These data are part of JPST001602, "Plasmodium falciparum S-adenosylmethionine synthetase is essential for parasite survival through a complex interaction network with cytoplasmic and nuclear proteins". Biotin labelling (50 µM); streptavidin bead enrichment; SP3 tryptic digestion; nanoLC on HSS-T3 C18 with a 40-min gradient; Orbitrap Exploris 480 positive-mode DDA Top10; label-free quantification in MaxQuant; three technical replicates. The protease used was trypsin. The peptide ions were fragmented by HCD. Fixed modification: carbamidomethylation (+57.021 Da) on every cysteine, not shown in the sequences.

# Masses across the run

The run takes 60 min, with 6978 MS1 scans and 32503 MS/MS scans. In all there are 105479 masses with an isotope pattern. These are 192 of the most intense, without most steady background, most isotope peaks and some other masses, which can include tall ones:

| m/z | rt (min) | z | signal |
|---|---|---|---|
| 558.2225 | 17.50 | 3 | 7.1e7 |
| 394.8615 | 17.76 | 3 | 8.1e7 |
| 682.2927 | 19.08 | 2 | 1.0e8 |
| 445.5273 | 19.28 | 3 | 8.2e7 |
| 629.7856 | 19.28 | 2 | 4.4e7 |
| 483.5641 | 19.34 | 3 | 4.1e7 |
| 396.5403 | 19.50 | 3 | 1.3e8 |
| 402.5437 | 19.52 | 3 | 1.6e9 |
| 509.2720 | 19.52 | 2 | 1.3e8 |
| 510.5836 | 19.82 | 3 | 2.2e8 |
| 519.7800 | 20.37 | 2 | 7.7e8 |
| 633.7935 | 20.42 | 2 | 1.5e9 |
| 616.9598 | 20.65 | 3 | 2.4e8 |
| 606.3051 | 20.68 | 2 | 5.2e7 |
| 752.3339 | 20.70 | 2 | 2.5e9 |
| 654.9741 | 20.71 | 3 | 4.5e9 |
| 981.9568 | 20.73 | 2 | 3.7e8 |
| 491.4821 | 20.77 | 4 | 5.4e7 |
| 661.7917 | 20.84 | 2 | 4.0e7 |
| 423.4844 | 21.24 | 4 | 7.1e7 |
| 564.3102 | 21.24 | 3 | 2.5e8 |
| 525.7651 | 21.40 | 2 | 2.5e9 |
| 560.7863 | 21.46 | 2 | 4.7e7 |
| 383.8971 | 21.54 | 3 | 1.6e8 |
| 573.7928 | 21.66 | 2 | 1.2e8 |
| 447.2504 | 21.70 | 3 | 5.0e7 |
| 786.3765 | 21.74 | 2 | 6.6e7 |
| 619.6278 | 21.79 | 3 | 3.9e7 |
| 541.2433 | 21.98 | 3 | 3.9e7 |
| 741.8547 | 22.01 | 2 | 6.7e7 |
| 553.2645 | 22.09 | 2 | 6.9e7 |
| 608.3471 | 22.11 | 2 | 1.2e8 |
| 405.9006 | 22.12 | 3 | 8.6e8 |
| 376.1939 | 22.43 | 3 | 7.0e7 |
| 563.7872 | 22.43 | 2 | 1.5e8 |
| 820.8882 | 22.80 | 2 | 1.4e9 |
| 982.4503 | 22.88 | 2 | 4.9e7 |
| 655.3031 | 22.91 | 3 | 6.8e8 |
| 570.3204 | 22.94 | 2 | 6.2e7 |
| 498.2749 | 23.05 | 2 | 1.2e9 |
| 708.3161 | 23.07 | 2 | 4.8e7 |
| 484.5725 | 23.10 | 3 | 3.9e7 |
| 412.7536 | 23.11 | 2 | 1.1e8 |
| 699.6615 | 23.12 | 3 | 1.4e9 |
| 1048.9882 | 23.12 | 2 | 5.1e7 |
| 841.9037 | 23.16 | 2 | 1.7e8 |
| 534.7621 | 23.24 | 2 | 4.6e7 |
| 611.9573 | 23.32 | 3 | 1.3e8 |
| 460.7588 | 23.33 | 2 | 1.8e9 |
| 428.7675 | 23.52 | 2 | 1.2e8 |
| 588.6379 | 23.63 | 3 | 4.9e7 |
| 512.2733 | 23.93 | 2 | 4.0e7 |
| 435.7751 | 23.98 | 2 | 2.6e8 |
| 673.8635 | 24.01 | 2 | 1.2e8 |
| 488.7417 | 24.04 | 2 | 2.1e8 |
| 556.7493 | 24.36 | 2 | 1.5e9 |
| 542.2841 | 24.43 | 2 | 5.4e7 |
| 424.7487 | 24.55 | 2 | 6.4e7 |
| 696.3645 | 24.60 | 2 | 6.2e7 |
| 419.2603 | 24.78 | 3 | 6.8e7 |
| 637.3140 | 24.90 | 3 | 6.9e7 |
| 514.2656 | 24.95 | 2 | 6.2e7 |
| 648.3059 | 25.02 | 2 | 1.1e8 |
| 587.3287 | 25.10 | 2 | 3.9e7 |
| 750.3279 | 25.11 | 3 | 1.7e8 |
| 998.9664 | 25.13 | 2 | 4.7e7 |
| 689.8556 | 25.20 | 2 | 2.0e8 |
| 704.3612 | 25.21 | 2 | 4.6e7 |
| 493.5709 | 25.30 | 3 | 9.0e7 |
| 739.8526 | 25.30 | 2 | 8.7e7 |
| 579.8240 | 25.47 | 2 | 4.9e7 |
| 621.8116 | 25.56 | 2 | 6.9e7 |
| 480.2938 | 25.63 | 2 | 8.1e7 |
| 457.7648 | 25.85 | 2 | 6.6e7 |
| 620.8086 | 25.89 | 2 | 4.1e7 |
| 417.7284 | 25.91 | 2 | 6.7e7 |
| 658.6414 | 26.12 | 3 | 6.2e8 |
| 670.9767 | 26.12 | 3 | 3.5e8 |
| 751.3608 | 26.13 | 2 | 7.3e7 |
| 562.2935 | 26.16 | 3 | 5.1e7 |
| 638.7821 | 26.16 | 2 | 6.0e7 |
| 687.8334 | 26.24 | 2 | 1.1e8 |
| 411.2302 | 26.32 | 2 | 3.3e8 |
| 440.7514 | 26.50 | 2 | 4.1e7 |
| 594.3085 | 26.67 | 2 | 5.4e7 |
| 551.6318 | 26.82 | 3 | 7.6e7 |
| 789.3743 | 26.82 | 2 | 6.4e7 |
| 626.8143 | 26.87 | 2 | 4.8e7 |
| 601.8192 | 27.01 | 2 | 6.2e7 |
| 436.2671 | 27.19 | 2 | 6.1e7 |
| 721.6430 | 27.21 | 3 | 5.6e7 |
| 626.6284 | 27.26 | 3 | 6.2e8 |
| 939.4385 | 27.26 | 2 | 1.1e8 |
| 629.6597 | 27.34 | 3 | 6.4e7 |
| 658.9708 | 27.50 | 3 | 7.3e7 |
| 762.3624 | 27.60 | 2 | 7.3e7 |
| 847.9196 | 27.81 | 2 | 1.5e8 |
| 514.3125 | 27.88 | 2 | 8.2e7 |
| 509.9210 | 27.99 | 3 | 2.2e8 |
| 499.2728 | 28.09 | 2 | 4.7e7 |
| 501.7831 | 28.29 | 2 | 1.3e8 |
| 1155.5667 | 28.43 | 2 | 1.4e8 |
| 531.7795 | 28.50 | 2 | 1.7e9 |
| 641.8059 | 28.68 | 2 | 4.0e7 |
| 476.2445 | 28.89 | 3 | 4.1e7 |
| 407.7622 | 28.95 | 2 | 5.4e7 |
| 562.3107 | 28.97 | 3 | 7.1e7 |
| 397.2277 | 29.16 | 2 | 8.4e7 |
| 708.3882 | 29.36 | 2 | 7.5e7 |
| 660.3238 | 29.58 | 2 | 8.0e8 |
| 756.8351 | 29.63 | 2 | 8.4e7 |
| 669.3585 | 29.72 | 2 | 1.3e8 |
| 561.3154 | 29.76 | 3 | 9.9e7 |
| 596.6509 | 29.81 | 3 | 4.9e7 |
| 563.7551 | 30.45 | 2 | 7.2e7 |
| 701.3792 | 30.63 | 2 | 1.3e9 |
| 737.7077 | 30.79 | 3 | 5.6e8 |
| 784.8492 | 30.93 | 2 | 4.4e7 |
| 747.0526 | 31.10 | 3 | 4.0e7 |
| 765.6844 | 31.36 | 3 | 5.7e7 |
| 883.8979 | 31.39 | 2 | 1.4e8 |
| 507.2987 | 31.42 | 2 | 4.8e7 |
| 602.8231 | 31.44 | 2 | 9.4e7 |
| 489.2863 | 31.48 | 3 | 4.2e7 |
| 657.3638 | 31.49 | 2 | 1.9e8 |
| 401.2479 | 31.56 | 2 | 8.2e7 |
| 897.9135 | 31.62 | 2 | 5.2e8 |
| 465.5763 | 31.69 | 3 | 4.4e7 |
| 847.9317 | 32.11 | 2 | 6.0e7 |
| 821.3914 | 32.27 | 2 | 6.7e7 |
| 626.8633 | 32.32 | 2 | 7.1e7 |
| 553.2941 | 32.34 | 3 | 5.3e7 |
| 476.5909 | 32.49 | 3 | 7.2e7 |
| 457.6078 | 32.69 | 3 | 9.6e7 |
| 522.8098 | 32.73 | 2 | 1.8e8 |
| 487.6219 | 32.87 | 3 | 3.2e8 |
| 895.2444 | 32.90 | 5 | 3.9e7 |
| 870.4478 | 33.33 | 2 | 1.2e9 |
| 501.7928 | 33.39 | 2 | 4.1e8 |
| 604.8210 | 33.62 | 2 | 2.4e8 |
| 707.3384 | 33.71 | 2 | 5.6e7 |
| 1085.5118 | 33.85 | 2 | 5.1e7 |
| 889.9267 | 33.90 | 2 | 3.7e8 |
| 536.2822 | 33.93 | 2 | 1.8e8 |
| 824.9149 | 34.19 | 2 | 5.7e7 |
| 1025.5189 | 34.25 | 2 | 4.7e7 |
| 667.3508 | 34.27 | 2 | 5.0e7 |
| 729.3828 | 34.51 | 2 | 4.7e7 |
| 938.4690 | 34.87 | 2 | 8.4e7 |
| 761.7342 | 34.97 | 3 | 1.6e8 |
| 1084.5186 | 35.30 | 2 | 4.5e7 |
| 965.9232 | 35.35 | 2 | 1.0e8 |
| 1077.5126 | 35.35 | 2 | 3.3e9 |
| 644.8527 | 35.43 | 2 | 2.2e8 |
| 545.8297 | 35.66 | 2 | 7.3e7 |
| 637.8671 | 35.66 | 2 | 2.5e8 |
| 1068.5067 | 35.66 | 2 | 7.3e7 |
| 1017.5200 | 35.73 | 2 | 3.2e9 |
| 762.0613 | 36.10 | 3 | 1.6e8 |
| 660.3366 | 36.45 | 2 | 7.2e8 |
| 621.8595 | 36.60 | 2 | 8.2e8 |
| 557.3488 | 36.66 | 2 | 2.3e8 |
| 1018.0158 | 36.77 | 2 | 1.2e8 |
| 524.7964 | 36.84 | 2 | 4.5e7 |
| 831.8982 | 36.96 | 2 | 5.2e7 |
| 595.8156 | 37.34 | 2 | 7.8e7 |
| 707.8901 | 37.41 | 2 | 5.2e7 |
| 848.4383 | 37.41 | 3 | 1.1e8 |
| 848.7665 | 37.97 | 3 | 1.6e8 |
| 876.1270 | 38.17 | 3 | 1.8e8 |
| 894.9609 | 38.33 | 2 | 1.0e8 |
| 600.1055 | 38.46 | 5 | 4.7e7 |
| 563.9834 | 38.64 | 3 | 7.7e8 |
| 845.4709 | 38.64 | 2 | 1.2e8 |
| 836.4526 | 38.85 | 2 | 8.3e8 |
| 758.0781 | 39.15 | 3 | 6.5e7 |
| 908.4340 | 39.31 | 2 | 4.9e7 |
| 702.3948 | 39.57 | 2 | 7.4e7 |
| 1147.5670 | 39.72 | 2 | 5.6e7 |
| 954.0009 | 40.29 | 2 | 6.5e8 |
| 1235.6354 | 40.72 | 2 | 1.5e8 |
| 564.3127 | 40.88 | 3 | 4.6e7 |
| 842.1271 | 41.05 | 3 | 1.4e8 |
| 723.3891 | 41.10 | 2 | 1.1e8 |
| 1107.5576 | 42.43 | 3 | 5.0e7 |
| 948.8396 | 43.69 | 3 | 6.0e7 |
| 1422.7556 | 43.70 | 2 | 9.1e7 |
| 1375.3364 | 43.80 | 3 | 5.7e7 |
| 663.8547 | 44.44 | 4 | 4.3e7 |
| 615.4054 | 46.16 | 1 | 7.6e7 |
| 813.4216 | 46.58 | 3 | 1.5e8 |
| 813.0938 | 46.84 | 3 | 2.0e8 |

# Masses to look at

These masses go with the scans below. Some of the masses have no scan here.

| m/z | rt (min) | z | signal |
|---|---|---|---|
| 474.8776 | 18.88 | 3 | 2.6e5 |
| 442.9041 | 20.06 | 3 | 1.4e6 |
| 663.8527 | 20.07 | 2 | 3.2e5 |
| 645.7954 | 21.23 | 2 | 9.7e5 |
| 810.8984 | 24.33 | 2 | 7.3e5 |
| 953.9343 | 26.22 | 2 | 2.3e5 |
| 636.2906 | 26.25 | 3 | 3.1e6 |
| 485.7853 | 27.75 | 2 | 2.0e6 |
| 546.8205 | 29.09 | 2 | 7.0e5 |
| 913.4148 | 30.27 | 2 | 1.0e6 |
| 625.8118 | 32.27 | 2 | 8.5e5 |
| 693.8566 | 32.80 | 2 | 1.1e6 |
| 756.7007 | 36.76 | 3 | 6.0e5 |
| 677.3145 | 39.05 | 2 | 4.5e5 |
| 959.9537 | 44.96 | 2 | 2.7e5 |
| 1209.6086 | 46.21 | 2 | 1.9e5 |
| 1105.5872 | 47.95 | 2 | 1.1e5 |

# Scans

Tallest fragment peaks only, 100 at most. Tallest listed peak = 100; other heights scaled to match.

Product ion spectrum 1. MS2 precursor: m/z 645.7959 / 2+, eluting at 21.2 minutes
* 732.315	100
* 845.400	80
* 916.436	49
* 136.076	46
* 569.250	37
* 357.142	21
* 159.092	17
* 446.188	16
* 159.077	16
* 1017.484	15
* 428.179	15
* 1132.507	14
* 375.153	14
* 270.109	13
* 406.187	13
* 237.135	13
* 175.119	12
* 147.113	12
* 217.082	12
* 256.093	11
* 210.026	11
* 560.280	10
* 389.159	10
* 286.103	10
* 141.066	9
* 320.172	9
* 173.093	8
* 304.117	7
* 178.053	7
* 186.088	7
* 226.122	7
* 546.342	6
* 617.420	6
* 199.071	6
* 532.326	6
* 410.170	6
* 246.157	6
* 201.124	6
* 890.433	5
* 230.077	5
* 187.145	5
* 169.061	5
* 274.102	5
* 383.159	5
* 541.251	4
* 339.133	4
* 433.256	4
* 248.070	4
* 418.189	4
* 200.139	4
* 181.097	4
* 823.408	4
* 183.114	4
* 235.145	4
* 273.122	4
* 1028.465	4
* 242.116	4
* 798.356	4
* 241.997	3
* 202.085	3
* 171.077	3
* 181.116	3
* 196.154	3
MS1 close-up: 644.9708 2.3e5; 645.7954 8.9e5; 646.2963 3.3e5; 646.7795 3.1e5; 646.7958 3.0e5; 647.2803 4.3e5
Identified fragments: none
ID: unknown

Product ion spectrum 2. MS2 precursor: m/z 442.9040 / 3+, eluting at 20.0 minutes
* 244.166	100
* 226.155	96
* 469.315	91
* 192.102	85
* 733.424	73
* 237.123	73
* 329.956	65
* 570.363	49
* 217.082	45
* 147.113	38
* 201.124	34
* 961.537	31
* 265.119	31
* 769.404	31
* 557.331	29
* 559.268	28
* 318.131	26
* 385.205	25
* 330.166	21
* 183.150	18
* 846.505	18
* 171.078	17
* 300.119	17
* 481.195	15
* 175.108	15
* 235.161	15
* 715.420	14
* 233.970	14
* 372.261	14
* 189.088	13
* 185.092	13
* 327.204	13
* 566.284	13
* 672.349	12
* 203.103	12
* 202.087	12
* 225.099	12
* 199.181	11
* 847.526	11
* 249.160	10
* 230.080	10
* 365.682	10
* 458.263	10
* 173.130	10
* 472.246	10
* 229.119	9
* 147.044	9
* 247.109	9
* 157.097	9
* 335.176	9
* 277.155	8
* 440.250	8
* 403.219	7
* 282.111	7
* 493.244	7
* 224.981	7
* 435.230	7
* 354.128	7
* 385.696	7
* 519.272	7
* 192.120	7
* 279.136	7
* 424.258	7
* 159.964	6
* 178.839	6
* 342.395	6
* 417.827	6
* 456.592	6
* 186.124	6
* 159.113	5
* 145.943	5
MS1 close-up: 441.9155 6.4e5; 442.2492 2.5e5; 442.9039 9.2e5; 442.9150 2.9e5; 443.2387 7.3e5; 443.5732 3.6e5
Identified fragments: 147.113 is y1 | 244.166 is y2 | 372.261 is y3 | 469.315 is y4 | 235.161 is y4^2 | 570.363 is y5 | 733.424 is y6 | 846.505 is y7 | 961.537 is y8 | 265.119 is b2 | 481.195 is b4 | 226.155 is y2-18 | 715.420 is y6-18 | 247.109 is b2-18 | 237.123 is a2 | 300.119 is internal-TTD-18 | 318.131 is internal-TTD | 327.204 is internal-TPK | 330.166 is internal-TDI | 424.258 is internal-TPKP
ID: YTTDIYTPKPK
Confidence in the match: 99%
Probable co-eluting peptide: KLESVPISHMGK, charge 3, m/z 442.58; its peaks: 335.176 is y3 | 458.263 is b4 | 557.331 is b5 | 559.268 is y5 | 672.349 is y6 | 769.404 is y7

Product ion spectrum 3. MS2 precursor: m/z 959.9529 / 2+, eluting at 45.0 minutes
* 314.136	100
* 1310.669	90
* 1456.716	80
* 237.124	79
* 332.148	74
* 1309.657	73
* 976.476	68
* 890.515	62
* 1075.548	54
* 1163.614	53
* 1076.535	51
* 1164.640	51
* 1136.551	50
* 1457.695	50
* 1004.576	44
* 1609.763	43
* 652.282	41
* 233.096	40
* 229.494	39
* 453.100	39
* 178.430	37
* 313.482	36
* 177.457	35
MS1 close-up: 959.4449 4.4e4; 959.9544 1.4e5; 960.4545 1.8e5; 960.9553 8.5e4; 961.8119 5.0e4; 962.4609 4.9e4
Identified fragments: 976.476 is y8 | 1075.548 is y9 | 1309.657 is y11 | 1456.716 is y12 | 332.148 is b3 | 314.136 is b3-18 | 1310.669 is y11 M+1
ID: ETTMFSFVNNMEELVK
Confidence in the match: 90%

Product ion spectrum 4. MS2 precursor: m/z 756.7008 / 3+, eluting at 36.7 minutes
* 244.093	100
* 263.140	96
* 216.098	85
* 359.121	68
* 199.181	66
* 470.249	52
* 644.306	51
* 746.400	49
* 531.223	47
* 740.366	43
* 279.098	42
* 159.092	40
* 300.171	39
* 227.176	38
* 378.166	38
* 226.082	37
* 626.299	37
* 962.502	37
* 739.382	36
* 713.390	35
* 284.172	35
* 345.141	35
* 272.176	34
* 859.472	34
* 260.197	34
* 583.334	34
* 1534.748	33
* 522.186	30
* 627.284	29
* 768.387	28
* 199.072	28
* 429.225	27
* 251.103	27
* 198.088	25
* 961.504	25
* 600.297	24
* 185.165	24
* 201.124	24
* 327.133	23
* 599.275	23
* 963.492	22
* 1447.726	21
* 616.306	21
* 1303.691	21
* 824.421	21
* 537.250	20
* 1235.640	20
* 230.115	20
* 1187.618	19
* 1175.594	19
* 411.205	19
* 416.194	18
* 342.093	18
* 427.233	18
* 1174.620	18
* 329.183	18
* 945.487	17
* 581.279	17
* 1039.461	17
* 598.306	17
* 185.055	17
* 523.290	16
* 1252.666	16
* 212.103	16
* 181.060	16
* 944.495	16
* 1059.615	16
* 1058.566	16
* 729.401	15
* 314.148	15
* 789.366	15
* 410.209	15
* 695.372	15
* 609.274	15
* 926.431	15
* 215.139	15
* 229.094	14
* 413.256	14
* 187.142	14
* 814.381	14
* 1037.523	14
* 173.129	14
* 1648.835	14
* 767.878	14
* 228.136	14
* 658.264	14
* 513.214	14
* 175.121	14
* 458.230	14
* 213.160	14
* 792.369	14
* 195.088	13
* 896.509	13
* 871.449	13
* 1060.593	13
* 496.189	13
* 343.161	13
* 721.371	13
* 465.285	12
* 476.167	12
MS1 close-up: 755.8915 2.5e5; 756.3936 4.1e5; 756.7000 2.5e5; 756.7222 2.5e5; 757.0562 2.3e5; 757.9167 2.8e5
Identified fragments: 284.172 is y2 | 470.249 is y3 | 583.334 is y4 | 746.400 is y5 | 859.472 is y6 | 1059.615 is y8 | 1174.620 is y9 | 1303.691 is y10 | 1447.726 is y12 | 1534.748 is y13 | 767.878 is y13^2 | 824.421 is y14^2 | 244.093 is b2 | 359.121 is b3 | 522.186 is b4 | 226.082 is b2-18 | 342.093 is b3-17 | 216.098 is a2 | 378.166 is internal-DYV | 600.297 is internal-YIWH | 159.092 is imm W
ID: NEDYVISGSEDSLIYIWHK
Confidence in the match: 99%

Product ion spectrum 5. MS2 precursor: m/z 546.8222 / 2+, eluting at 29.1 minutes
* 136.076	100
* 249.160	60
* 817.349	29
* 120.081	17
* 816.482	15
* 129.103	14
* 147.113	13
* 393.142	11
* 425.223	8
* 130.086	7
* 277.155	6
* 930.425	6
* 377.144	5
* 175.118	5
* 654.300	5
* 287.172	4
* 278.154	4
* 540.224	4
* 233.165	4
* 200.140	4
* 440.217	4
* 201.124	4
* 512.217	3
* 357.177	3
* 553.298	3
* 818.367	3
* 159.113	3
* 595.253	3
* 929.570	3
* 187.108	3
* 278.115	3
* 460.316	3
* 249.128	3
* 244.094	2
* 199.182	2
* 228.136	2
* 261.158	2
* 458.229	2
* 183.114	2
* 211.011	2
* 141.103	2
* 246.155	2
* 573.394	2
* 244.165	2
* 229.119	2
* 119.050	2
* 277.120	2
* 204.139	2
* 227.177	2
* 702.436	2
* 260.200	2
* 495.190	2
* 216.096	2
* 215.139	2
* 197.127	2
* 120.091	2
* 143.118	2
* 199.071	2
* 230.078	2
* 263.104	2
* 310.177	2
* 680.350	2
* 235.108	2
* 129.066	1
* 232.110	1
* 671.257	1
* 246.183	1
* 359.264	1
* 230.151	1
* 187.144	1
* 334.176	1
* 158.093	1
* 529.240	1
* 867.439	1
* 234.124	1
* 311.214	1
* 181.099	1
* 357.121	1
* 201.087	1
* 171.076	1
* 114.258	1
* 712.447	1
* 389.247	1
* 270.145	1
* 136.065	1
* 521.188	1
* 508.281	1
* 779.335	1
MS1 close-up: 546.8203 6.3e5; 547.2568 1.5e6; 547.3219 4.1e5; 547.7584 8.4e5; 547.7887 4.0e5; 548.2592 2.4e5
Identified fragments: 147.113 is y1 | 246.183 is y2 | 359.264 is y3 | 460.316 is y4 | 573.394 is y5 | 702.436 is y6 | 816.482 is y7 | 929.570 is y8 | 277.155 is b2 | 129.103 is y1-18 | 130.086 is y1-17 | 249.160 is a2 | 187.144 is internal-IT-28 | 197.127 is internal-IT-18 | 200.140 is internal-IN-28 | 215.139 is internal-IT | 216.096 is internal-NE-28 | 228.136 is internal-IN | 244.094 is internal-NE | 357.177 is internal-INE | 458.229 is internal-NEIT | 136.076 is imm Y
ID: YINEITLVK
Confidence in the match: 99%

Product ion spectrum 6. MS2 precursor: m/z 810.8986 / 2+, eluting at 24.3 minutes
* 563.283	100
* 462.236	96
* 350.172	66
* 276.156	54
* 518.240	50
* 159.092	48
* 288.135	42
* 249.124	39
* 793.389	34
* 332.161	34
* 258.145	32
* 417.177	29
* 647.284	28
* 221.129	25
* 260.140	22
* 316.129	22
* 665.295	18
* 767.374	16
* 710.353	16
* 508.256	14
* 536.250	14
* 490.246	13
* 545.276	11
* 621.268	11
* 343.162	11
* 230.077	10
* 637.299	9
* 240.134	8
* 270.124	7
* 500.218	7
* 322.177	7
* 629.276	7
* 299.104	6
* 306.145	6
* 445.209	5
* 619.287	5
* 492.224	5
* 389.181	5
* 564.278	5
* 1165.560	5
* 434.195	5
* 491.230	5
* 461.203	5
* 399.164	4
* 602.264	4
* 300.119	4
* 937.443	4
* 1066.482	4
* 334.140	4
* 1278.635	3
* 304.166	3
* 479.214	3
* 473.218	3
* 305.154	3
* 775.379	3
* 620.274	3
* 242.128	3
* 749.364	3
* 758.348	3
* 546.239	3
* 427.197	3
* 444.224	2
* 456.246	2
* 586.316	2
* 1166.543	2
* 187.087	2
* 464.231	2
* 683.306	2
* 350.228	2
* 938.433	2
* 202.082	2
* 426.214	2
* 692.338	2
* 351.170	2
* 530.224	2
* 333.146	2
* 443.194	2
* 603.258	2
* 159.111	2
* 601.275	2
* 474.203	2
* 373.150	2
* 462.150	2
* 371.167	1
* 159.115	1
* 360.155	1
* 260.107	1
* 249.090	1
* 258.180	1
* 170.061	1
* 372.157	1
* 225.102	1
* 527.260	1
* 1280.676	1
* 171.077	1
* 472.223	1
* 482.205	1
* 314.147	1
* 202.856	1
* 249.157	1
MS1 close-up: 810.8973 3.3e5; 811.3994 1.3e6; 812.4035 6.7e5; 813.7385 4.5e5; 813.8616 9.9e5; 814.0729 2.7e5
Identified fragments: 276.156 is y2 | 937.443 is y7 | 1066.482 is y8 | 1165.560 is y9 | 1278.635 is y10 | 230.077 is b2 | 343.162 is b3 | 456.246 is b4 | 258.145 is y2-18 | 202.082 is a2
ID: NDILVEYQQNQEK
Confidence in the match: 90%

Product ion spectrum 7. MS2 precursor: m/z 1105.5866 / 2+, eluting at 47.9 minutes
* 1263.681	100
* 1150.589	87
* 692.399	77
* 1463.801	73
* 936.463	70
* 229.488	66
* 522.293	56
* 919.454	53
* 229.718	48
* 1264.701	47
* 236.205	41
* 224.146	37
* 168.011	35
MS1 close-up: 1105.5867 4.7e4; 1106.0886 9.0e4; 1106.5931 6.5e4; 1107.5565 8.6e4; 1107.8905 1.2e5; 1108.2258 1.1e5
Identified fragments: 522.293 is y4 | 692.399 is y6 | 936.463 is y8 | 1150.589 is y10 | 1263.681 is y11 | 1463.801 is y13 | 919.454 is y8-17
ID: LGGGTFDVSLLTIEDGIFEVK
Confidence in the match: 30%
Alternative assignments: LGGGTFDVSLLTLEDGIFEVK (30%); LGGGTFDVSILTIEDGIFEVK (25%)

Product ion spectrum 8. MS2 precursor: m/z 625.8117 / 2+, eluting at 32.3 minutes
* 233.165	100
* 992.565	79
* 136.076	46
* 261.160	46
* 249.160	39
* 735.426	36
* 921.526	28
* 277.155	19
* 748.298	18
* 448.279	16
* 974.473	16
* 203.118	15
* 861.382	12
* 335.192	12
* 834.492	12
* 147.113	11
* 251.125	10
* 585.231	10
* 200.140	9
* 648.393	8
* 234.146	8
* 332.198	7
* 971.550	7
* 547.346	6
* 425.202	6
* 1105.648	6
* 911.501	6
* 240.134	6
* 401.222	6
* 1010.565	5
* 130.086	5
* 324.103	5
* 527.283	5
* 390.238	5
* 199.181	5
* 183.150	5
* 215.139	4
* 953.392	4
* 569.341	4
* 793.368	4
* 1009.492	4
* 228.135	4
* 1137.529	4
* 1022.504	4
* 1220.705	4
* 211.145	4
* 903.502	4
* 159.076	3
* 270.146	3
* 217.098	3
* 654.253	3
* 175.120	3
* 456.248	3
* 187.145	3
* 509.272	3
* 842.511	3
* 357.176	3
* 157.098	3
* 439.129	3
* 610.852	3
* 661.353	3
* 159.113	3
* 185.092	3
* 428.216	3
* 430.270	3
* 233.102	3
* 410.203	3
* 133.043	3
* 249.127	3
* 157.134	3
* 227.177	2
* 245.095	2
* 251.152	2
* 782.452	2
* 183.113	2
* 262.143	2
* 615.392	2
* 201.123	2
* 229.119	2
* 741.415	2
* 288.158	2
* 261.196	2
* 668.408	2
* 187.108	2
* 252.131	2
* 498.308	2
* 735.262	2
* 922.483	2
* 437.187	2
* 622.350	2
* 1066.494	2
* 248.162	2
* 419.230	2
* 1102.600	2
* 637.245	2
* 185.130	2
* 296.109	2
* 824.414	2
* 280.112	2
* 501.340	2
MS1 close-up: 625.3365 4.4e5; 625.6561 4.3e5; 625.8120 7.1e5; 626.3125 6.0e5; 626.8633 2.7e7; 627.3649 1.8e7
Identified fragments: 147.113 is y1 | 262.143 is y2 | 425.202 is y3 | 585.231 is y4 | 748.298 is y5 | 861.382 is y6 | 974.473 is y7 | 1137.529 is y8 | 277.155 is b2 | 390.238 is b3 | 130.086 is y1-17 | 249.160 is a2 | 437.187 is internal-LYC | 439.129 is internal-CYD | 133.043 is imm C(cam) | 136.076 is imm Y
ID: LYLLYCYDK
Confidence in the match: 99%
Probable co-eluting peptide: FNDYNPLVENVAHITK, charge 3, m/z 625.32; its peaks: 248.162 is y2 | 569.341 is y5 | 654.253 is b5 | 668.408 is y6 | 782.452 is y7 | 911.501 is y8 | 1010.565 is y9 | 1220.705 is y11

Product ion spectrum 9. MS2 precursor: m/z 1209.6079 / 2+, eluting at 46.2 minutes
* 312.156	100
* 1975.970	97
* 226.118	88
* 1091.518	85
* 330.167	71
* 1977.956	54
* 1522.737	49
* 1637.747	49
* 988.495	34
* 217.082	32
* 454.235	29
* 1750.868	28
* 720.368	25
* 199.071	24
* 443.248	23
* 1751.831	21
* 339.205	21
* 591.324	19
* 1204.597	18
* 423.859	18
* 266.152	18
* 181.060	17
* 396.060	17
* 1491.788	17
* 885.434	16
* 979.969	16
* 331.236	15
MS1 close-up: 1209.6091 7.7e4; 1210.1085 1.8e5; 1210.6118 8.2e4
Identified fragments: 331.236 is y3 | 591.324 is y5 | 720.368 is y6 | 1091.518 is y9 | 1204.597 is y10 | 1522.737 is y13 | 1637.747 is y14 | 1750.868 is y15 | 1975.970 is y17 | 988.495 is y17^2 | 217.082 is b2 | 330.167 is b3 | 443.248 is b4 | 979.969 is y17-17^2 | 199.071 is b2-18 | 312.156 is b3-18 | 226.118 is internal-PQ | 339.205 is internal-IPQ
ID: ESLIPQIDGNFIGQWEMEALK
Confidence in the match: 99%

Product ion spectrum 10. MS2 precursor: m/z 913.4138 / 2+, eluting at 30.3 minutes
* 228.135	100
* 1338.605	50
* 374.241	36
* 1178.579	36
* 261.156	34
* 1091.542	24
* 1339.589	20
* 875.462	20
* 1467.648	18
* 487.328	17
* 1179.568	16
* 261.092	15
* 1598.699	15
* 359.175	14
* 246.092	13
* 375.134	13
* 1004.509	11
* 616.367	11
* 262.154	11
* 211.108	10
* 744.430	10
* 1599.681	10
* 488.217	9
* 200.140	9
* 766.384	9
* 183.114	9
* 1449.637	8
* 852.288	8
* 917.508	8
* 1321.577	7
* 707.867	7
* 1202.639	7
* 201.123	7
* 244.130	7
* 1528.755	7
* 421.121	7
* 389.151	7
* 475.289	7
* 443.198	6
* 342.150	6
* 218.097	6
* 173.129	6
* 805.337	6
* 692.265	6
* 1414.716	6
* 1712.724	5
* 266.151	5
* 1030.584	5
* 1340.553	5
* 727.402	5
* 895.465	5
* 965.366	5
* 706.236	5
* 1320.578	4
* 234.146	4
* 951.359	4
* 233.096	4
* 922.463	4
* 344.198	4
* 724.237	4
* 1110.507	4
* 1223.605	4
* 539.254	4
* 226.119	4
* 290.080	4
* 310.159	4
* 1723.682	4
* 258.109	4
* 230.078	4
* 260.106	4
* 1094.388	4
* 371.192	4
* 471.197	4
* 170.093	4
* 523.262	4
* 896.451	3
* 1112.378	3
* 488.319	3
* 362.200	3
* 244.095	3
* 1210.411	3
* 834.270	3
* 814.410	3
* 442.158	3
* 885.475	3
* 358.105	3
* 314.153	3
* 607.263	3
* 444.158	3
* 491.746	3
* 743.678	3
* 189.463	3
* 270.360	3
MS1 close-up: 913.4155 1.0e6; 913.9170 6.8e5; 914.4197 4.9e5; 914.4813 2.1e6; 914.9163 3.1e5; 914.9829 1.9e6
Identified fragments: 261.156 is y2 | 374.241 is y3 | 487.328 is y4 | 616.367 is y5 | 744.430 is y6 | 875.462 is y7 | 1004.509 is y8 | 1091.542 is y9 | 1178.579 is y10 | 1338.605 is y11 | 1467.648 is y12 | 1598.699 is y13 | 1712.724 is y14 | 228.135 is b2 | 359.175 is b3 | 488.217 is b4 | 951.359 is b8 | 244.130 is y2-17 | 727.402 is y6-17 | 1321.577 is y11-17 | 1449.637 is y12-18 | 211.108 is b2-17 | 342.150 is b3-17 | 471.197 is b4-17 | 200.140 is a2 | 218.097 is internal-NM-28 | 233.096 is internal-ME-28 | 246.092 is internal-NM | 258.109 is internal-QE | 260.106 is internal-MQ | 261.092 is internal-ME | 290.080 is internal-EC | 371.192 is internal-QEI | 375.134 is internal-NME | 389.151 is internal-EMQ | 421.121 is internal-MEC
ID: INMECSSEMQEILNK
Confidence in the match: 99%

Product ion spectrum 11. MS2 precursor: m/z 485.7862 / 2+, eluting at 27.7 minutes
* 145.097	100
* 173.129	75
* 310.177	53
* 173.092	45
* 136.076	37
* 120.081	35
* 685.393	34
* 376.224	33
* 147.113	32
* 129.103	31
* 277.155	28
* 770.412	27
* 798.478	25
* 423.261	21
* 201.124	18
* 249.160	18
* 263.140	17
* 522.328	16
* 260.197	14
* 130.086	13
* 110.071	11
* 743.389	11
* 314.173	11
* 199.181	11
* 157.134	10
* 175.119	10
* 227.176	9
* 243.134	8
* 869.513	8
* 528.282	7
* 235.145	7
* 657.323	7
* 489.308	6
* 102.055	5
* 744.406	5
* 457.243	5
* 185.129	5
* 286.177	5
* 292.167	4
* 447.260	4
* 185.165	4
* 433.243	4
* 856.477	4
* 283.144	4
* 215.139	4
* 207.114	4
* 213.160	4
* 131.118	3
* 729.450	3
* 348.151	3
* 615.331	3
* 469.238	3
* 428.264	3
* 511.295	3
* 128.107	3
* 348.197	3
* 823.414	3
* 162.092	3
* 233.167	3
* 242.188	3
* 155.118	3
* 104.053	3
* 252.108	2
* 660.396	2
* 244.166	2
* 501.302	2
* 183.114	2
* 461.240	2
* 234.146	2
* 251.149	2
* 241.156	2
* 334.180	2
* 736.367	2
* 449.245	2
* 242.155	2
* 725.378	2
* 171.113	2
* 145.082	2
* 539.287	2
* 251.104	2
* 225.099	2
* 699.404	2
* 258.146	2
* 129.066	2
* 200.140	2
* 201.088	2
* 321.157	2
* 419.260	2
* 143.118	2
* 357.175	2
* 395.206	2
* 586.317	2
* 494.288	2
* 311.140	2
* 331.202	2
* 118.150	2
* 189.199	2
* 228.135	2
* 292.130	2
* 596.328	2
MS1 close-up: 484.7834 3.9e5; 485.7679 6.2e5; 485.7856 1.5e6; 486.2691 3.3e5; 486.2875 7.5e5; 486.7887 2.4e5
Identified fragments: 147.113 is y1 | 310.177 is y2 | 423.261 is y3 | 522.328 is y4 | 685.393 is y5 | 798.478 is y6 | 869.513 is y7 | 173.092 is b2 | 286.177 is b3 | 449.245 is b4 | 129.103 is y1-18 | 130.086 is y1-17 | 292.167 is y2-18 | 145.097 is a2 | 157.134 is internal-AI-28 | 185.129 is internal-AI | 185.165 is internal-VI-28 | 213.160 is internal-VI | 235.145 is internal-YV-28 | 249.160 is internal-IY-28 | 263.140 is internal-YV | 277.155 is internal-IY | 376.224 is internal-IYV | 447.260 is internal-AIYV | 489.308 is internal-IYVI | 539.287 is internal-YVIY | 136.076 is imm Y
ID: TAIYVIYK
Confidence in the match: 99%

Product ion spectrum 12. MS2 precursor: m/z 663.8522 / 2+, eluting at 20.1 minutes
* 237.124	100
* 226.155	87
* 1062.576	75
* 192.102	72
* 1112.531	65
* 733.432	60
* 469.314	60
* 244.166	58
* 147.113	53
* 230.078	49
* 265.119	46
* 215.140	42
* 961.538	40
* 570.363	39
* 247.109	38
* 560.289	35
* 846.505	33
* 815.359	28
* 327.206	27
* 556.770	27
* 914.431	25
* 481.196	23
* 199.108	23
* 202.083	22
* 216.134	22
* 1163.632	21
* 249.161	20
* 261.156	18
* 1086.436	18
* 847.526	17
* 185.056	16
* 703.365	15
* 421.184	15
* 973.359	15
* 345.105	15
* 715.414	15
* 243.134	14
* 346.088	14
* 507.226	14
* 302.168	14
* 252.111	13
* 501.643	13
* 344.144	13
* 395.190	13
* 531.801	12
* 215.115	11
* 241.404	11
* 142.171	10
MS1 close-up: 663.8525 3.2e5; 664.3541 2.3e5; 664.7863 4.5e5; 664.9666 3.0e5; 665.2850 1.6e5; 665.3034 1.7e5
The same neutral mass as scan 2, at another charge and at about the same time. Shared peaks include scan 2's b4, y1, y2, y4, y5, y6, y7 and y8.
Identified fragments: 147.113 is y1 | 244.166 is y2 | 469.314 is y4 | 570.363 is y5 | 733.432 is y6 | 846.505 is y7 | 961.538 is y8 | 1062.576 is y9 | 531.801 is y9^2 | 1163.632 is y10 | 265.119 is b2 | 481.196 is b4 | 226.155 is y2-18 | 715.414 is y6-18 | 247.109 is b2-18 | 237.124 is a2 | 199.108 is internal-TP | 327.206 is internal-TPK
ID: YTTDIYTPKPK
Confidence in the match: 99%

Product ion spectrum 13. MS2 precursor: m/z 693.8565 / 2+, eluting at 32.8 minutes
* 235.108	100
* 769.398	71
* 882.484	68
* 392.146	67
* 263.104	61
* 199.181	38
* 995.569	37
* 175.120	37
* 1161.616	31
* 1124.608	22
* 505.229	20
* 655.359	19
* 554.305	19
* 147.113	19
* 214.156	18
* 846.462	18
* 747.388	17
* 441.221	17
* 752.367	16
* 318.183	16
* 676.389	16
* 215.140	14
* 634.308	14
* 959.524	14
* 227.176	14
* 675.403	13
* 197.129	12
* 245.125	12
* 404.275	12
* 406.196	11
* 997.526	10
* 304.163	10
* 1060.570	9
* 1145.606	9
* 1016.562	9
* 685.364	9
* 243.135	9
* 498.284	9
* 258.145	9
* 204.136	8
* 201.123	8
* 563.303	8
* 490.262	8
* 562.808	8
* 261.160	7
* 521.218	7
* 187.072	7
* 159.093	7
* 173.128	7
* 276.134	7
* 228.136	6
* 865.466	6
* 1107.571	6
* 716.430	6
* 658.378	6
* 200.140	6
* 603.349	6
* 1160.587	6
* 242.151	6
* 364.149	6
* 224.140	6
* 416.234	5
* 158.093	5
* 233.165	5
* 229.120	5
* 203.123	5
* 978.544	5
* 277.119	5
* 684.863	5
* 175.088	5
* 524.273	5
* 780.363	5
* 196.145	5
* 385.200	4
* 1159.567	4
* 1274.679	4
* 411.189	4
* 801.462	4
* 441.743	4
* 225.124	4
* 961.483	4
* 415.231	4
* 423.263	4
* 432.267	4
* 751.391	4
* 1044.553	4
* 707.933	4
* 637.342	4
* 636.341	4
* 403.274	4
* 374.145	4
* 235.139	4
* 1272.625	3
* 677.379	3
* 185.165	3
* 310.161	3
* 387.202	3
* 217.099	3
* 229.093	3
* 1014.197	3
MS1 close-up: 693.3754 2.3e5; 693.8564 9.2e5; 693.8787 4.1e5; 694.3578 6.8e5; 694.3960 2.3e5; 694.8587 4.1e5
Identified fragments: 175.120 is y1 | 304.163 is y2 | 441.221 is y3 | 554.305 is y4 | 655.359 is y5 | 769.398 is y6 | 385.200 is y6^2 | 882.484 is y7 | 441.743 is y7^2 | 995.569 is y8 | 498.284 is y8^2 | 1124.608 is y9 | 562.808 is y9^2 | 636.341 is y10^2 | 263.104 is b2 | 392.146 is b3 | 505.229 is b4 | 158.093 is y1-17 | 637.342 is y5-18 | 751.391 is y6-18 | 752.367 is y6-17 | 865.466 is y7-17 | 978.544 is y8-17 | 1107.571 is y9-17 | 235.108 is a2 | 364.149 is a3 | 197.129 is internal-TL-18 | 200.140 is internal-LN-28 | 215.140 is internal-TL | 225.124 is internal-EL-18 | 228.136 is internal-LN | 243.135 is internal-EL | 277.119 is internal-FE
ID: DFELLNTLHER
Confidence in the match: 99%
Probable co-eluting peptide: IITTNELISLDR, charge 2, m/z 694.40; its peaks: 227.176 is b2 | 490.262 is y4 | 603.349 is y5 | 716.430 is y6 | 959.524 is y8 | 1060.570 is y9 | 1161.616 is y10

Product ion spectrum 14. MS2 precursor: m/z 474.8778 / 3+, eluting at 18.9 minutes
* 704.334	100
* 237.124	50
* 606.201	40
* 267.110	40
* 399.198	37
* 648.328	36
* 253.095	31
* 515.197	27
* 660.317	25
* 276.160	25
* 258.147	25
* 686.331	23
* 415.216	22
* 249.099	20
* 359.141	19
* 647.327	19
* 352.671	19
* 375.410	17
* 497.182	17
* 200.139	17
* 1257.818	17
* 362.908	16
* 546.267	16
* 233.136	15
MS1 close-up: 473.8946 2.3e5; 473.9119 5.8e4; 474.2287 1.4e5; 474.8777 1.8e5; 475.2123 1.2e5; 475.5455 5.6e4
Identified fragments: 399.198 is y3 | 546.267 is y4 | 704.334 is y6 | 352.671 is y6^2 | 359.141 is b3 | 606.201 is b5 | 686.331 is y6-18 | 253.095 is internal-HD | 258.147 is internal-SIG
ID: CPTCSIGTFHDK
Confidence in the match: 99%

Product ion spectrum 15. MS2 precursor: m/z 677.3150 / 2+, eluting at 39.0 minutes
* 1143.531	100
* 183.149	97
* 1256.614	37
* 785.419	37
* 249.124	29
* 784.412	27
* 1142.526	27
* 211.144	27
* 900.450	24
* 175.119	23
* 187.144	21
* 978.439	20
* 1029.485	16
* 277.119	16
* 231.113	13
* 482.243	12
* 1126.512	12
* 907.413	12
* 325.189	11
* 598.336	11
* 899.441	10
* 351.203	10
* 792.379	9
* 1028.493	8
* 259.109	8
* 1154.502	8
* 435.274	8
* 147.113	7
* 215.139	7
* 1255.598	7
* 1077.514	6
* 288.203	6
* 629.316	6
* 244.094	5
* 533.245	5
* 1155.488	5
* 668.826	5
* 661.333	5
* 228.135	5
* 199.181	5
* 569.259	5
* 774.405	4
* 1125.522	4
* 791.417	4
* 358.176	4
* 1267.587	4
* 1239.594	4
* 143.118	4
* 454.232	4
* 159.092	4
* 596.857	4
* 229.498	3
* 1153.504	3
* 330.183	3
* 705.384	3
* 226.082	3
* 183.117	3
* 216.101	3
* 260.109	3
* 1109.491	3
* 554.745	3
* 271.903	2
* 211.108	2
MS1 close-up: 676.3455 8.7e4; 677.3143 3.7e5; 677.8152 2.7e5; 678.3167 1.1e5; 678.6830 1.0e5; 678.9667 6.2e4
Identified fragments: 147.113 is y1 | 351.203 is y3 | 482.243 is y4 | 629.316 is y5 | 792.379 is y6 | 907.413 is y7 | 978.439 is y8 | 1077.514 is y9 | 277.119 is b2 | 259.109 is b2-18 | 358.176 is b3-18 | 249.124 is a2
ID: EFVADYFMGFK
Confidence in the match: 99%

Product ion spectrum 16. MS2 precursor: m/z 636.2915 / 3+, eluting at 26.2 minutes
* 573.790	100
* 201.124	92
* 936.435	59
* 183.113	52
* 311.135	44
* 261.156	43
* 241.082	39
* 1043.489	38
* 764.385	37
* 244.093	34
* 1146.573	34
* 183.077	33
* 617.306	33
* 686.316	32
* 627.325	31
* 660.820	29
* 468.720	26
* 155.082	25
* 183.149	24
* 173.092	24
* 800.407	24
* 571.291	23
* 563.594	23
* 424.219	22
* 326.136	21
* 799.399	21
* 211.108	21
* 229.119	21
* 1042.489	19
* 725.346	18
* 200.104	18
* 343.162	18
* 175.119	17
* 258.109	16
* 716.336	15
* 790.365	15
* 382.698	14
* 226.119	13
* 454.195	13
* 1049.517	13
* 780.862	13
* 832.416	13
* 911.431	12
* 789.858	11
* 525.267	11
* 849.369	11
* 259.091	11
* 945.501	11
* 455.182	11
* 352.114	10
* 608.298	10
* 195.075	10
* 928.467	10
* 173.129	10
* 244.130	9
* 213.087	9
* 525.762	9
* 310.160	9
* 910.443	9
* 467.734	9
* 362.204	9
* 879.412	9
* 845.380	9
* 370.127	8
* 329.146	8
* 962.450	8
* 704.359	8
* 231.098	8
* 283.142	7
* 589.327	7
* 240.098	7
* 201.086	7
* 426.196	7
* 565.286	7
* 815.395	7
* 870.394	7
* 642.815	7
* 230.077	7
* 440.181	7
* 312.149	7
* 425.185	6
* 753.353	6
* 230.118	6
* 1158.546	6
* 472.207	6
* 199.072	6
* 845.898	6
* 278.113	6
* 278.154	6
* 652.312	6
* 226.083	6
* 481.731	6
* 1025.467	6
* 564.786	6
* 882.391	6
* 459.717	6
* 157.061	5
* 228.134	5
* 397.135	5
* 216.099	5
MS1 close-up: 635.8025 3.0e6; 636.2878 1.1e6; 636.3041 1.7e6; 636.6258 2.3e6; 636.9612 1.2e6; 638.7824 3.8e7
Identified fragments: 175.119 is y1 | 627.325 is y5 | 764.385 is y6 | 382.698 is y6^2 | 879.412 is y7 | 936.435 is y8 | 468.720 is y8^2 | 1049.517 is y9 | 525.267 is y9^2 | 1146.573 is y10 | 573.790 is y10^2 | 617.306 is y11^2 | 660.820 is y12^2 | 725.346 is y13^2 | 789.858 is y14^2 | 201.086 is b2 | 329.146 is b3 | 459.717 is y8-18^2 | 564.786 is y10-18^2 | 608.298 is y11-18^2 | 652.312 is y12-17^2 | 716.336 is y13-18^2 | 780.862 is y14-18^2 | 845.380 is y15-17^2 | 183.077 is b2-18 | 311.135 is b3-18 | 440.181 is b4-18 | 173.092 is a2 | 565.286 is y10-18^2 M+1 | 790.365 is y14^2 M+1
ID: EAQEESSPIGDHGTFFR
Confidence in the match: 99%
Probable co-eluting peptide: EVDQLDFYNK, charge 2, m/z 635.80; its peaks: 229.119 is b2 | 261.156 is y2 | 424.219 is y3 | 472.207 is b4 | 571.291 is y4 | 686.316 is y5 | 799.399 is y6 | 1042.489 is y8

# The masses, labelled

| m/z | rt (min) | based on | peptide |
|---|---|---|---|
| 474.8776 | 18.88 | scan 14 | CPTCSIGTFHDK |
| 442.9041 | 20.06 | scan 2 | YTTDIYTPKPK |
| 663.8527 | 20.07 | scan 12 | YTTDIYTPKPK |
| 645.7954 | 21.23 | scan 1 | no label |
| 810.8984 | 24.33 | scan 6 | NDILVEYQQNQEK |
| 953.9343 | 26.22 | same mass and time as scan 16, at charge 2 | EAQEESSPIGDHGTFFR |
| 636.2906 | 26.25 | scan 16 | EAQEESSPIGDHGTFFR |
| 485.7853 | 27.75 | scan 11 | TAIYVIYK |
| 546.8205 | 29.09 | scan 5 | YINEITLVK |
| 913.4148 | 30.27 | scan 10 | INMECSSEMQEILNK |
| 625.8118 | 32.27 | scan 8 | LYLLYCYDK |
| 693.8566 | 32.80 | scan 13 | DFELLNTLHER |
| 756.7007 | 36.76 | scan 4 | NEDYVISGSEDSLIYIWHK |
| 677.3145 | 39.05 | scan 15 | EFVADYFMGFK |
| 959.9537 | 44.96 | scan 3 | ETTMFSFVNNMEELVK |
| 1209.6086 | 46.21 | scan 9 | ESLIPQIDGNFIGQWEMEALK |
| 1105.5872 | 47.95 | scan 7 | LGGGTFDVSLLTIEDGIFEVK (I or L uncertain) |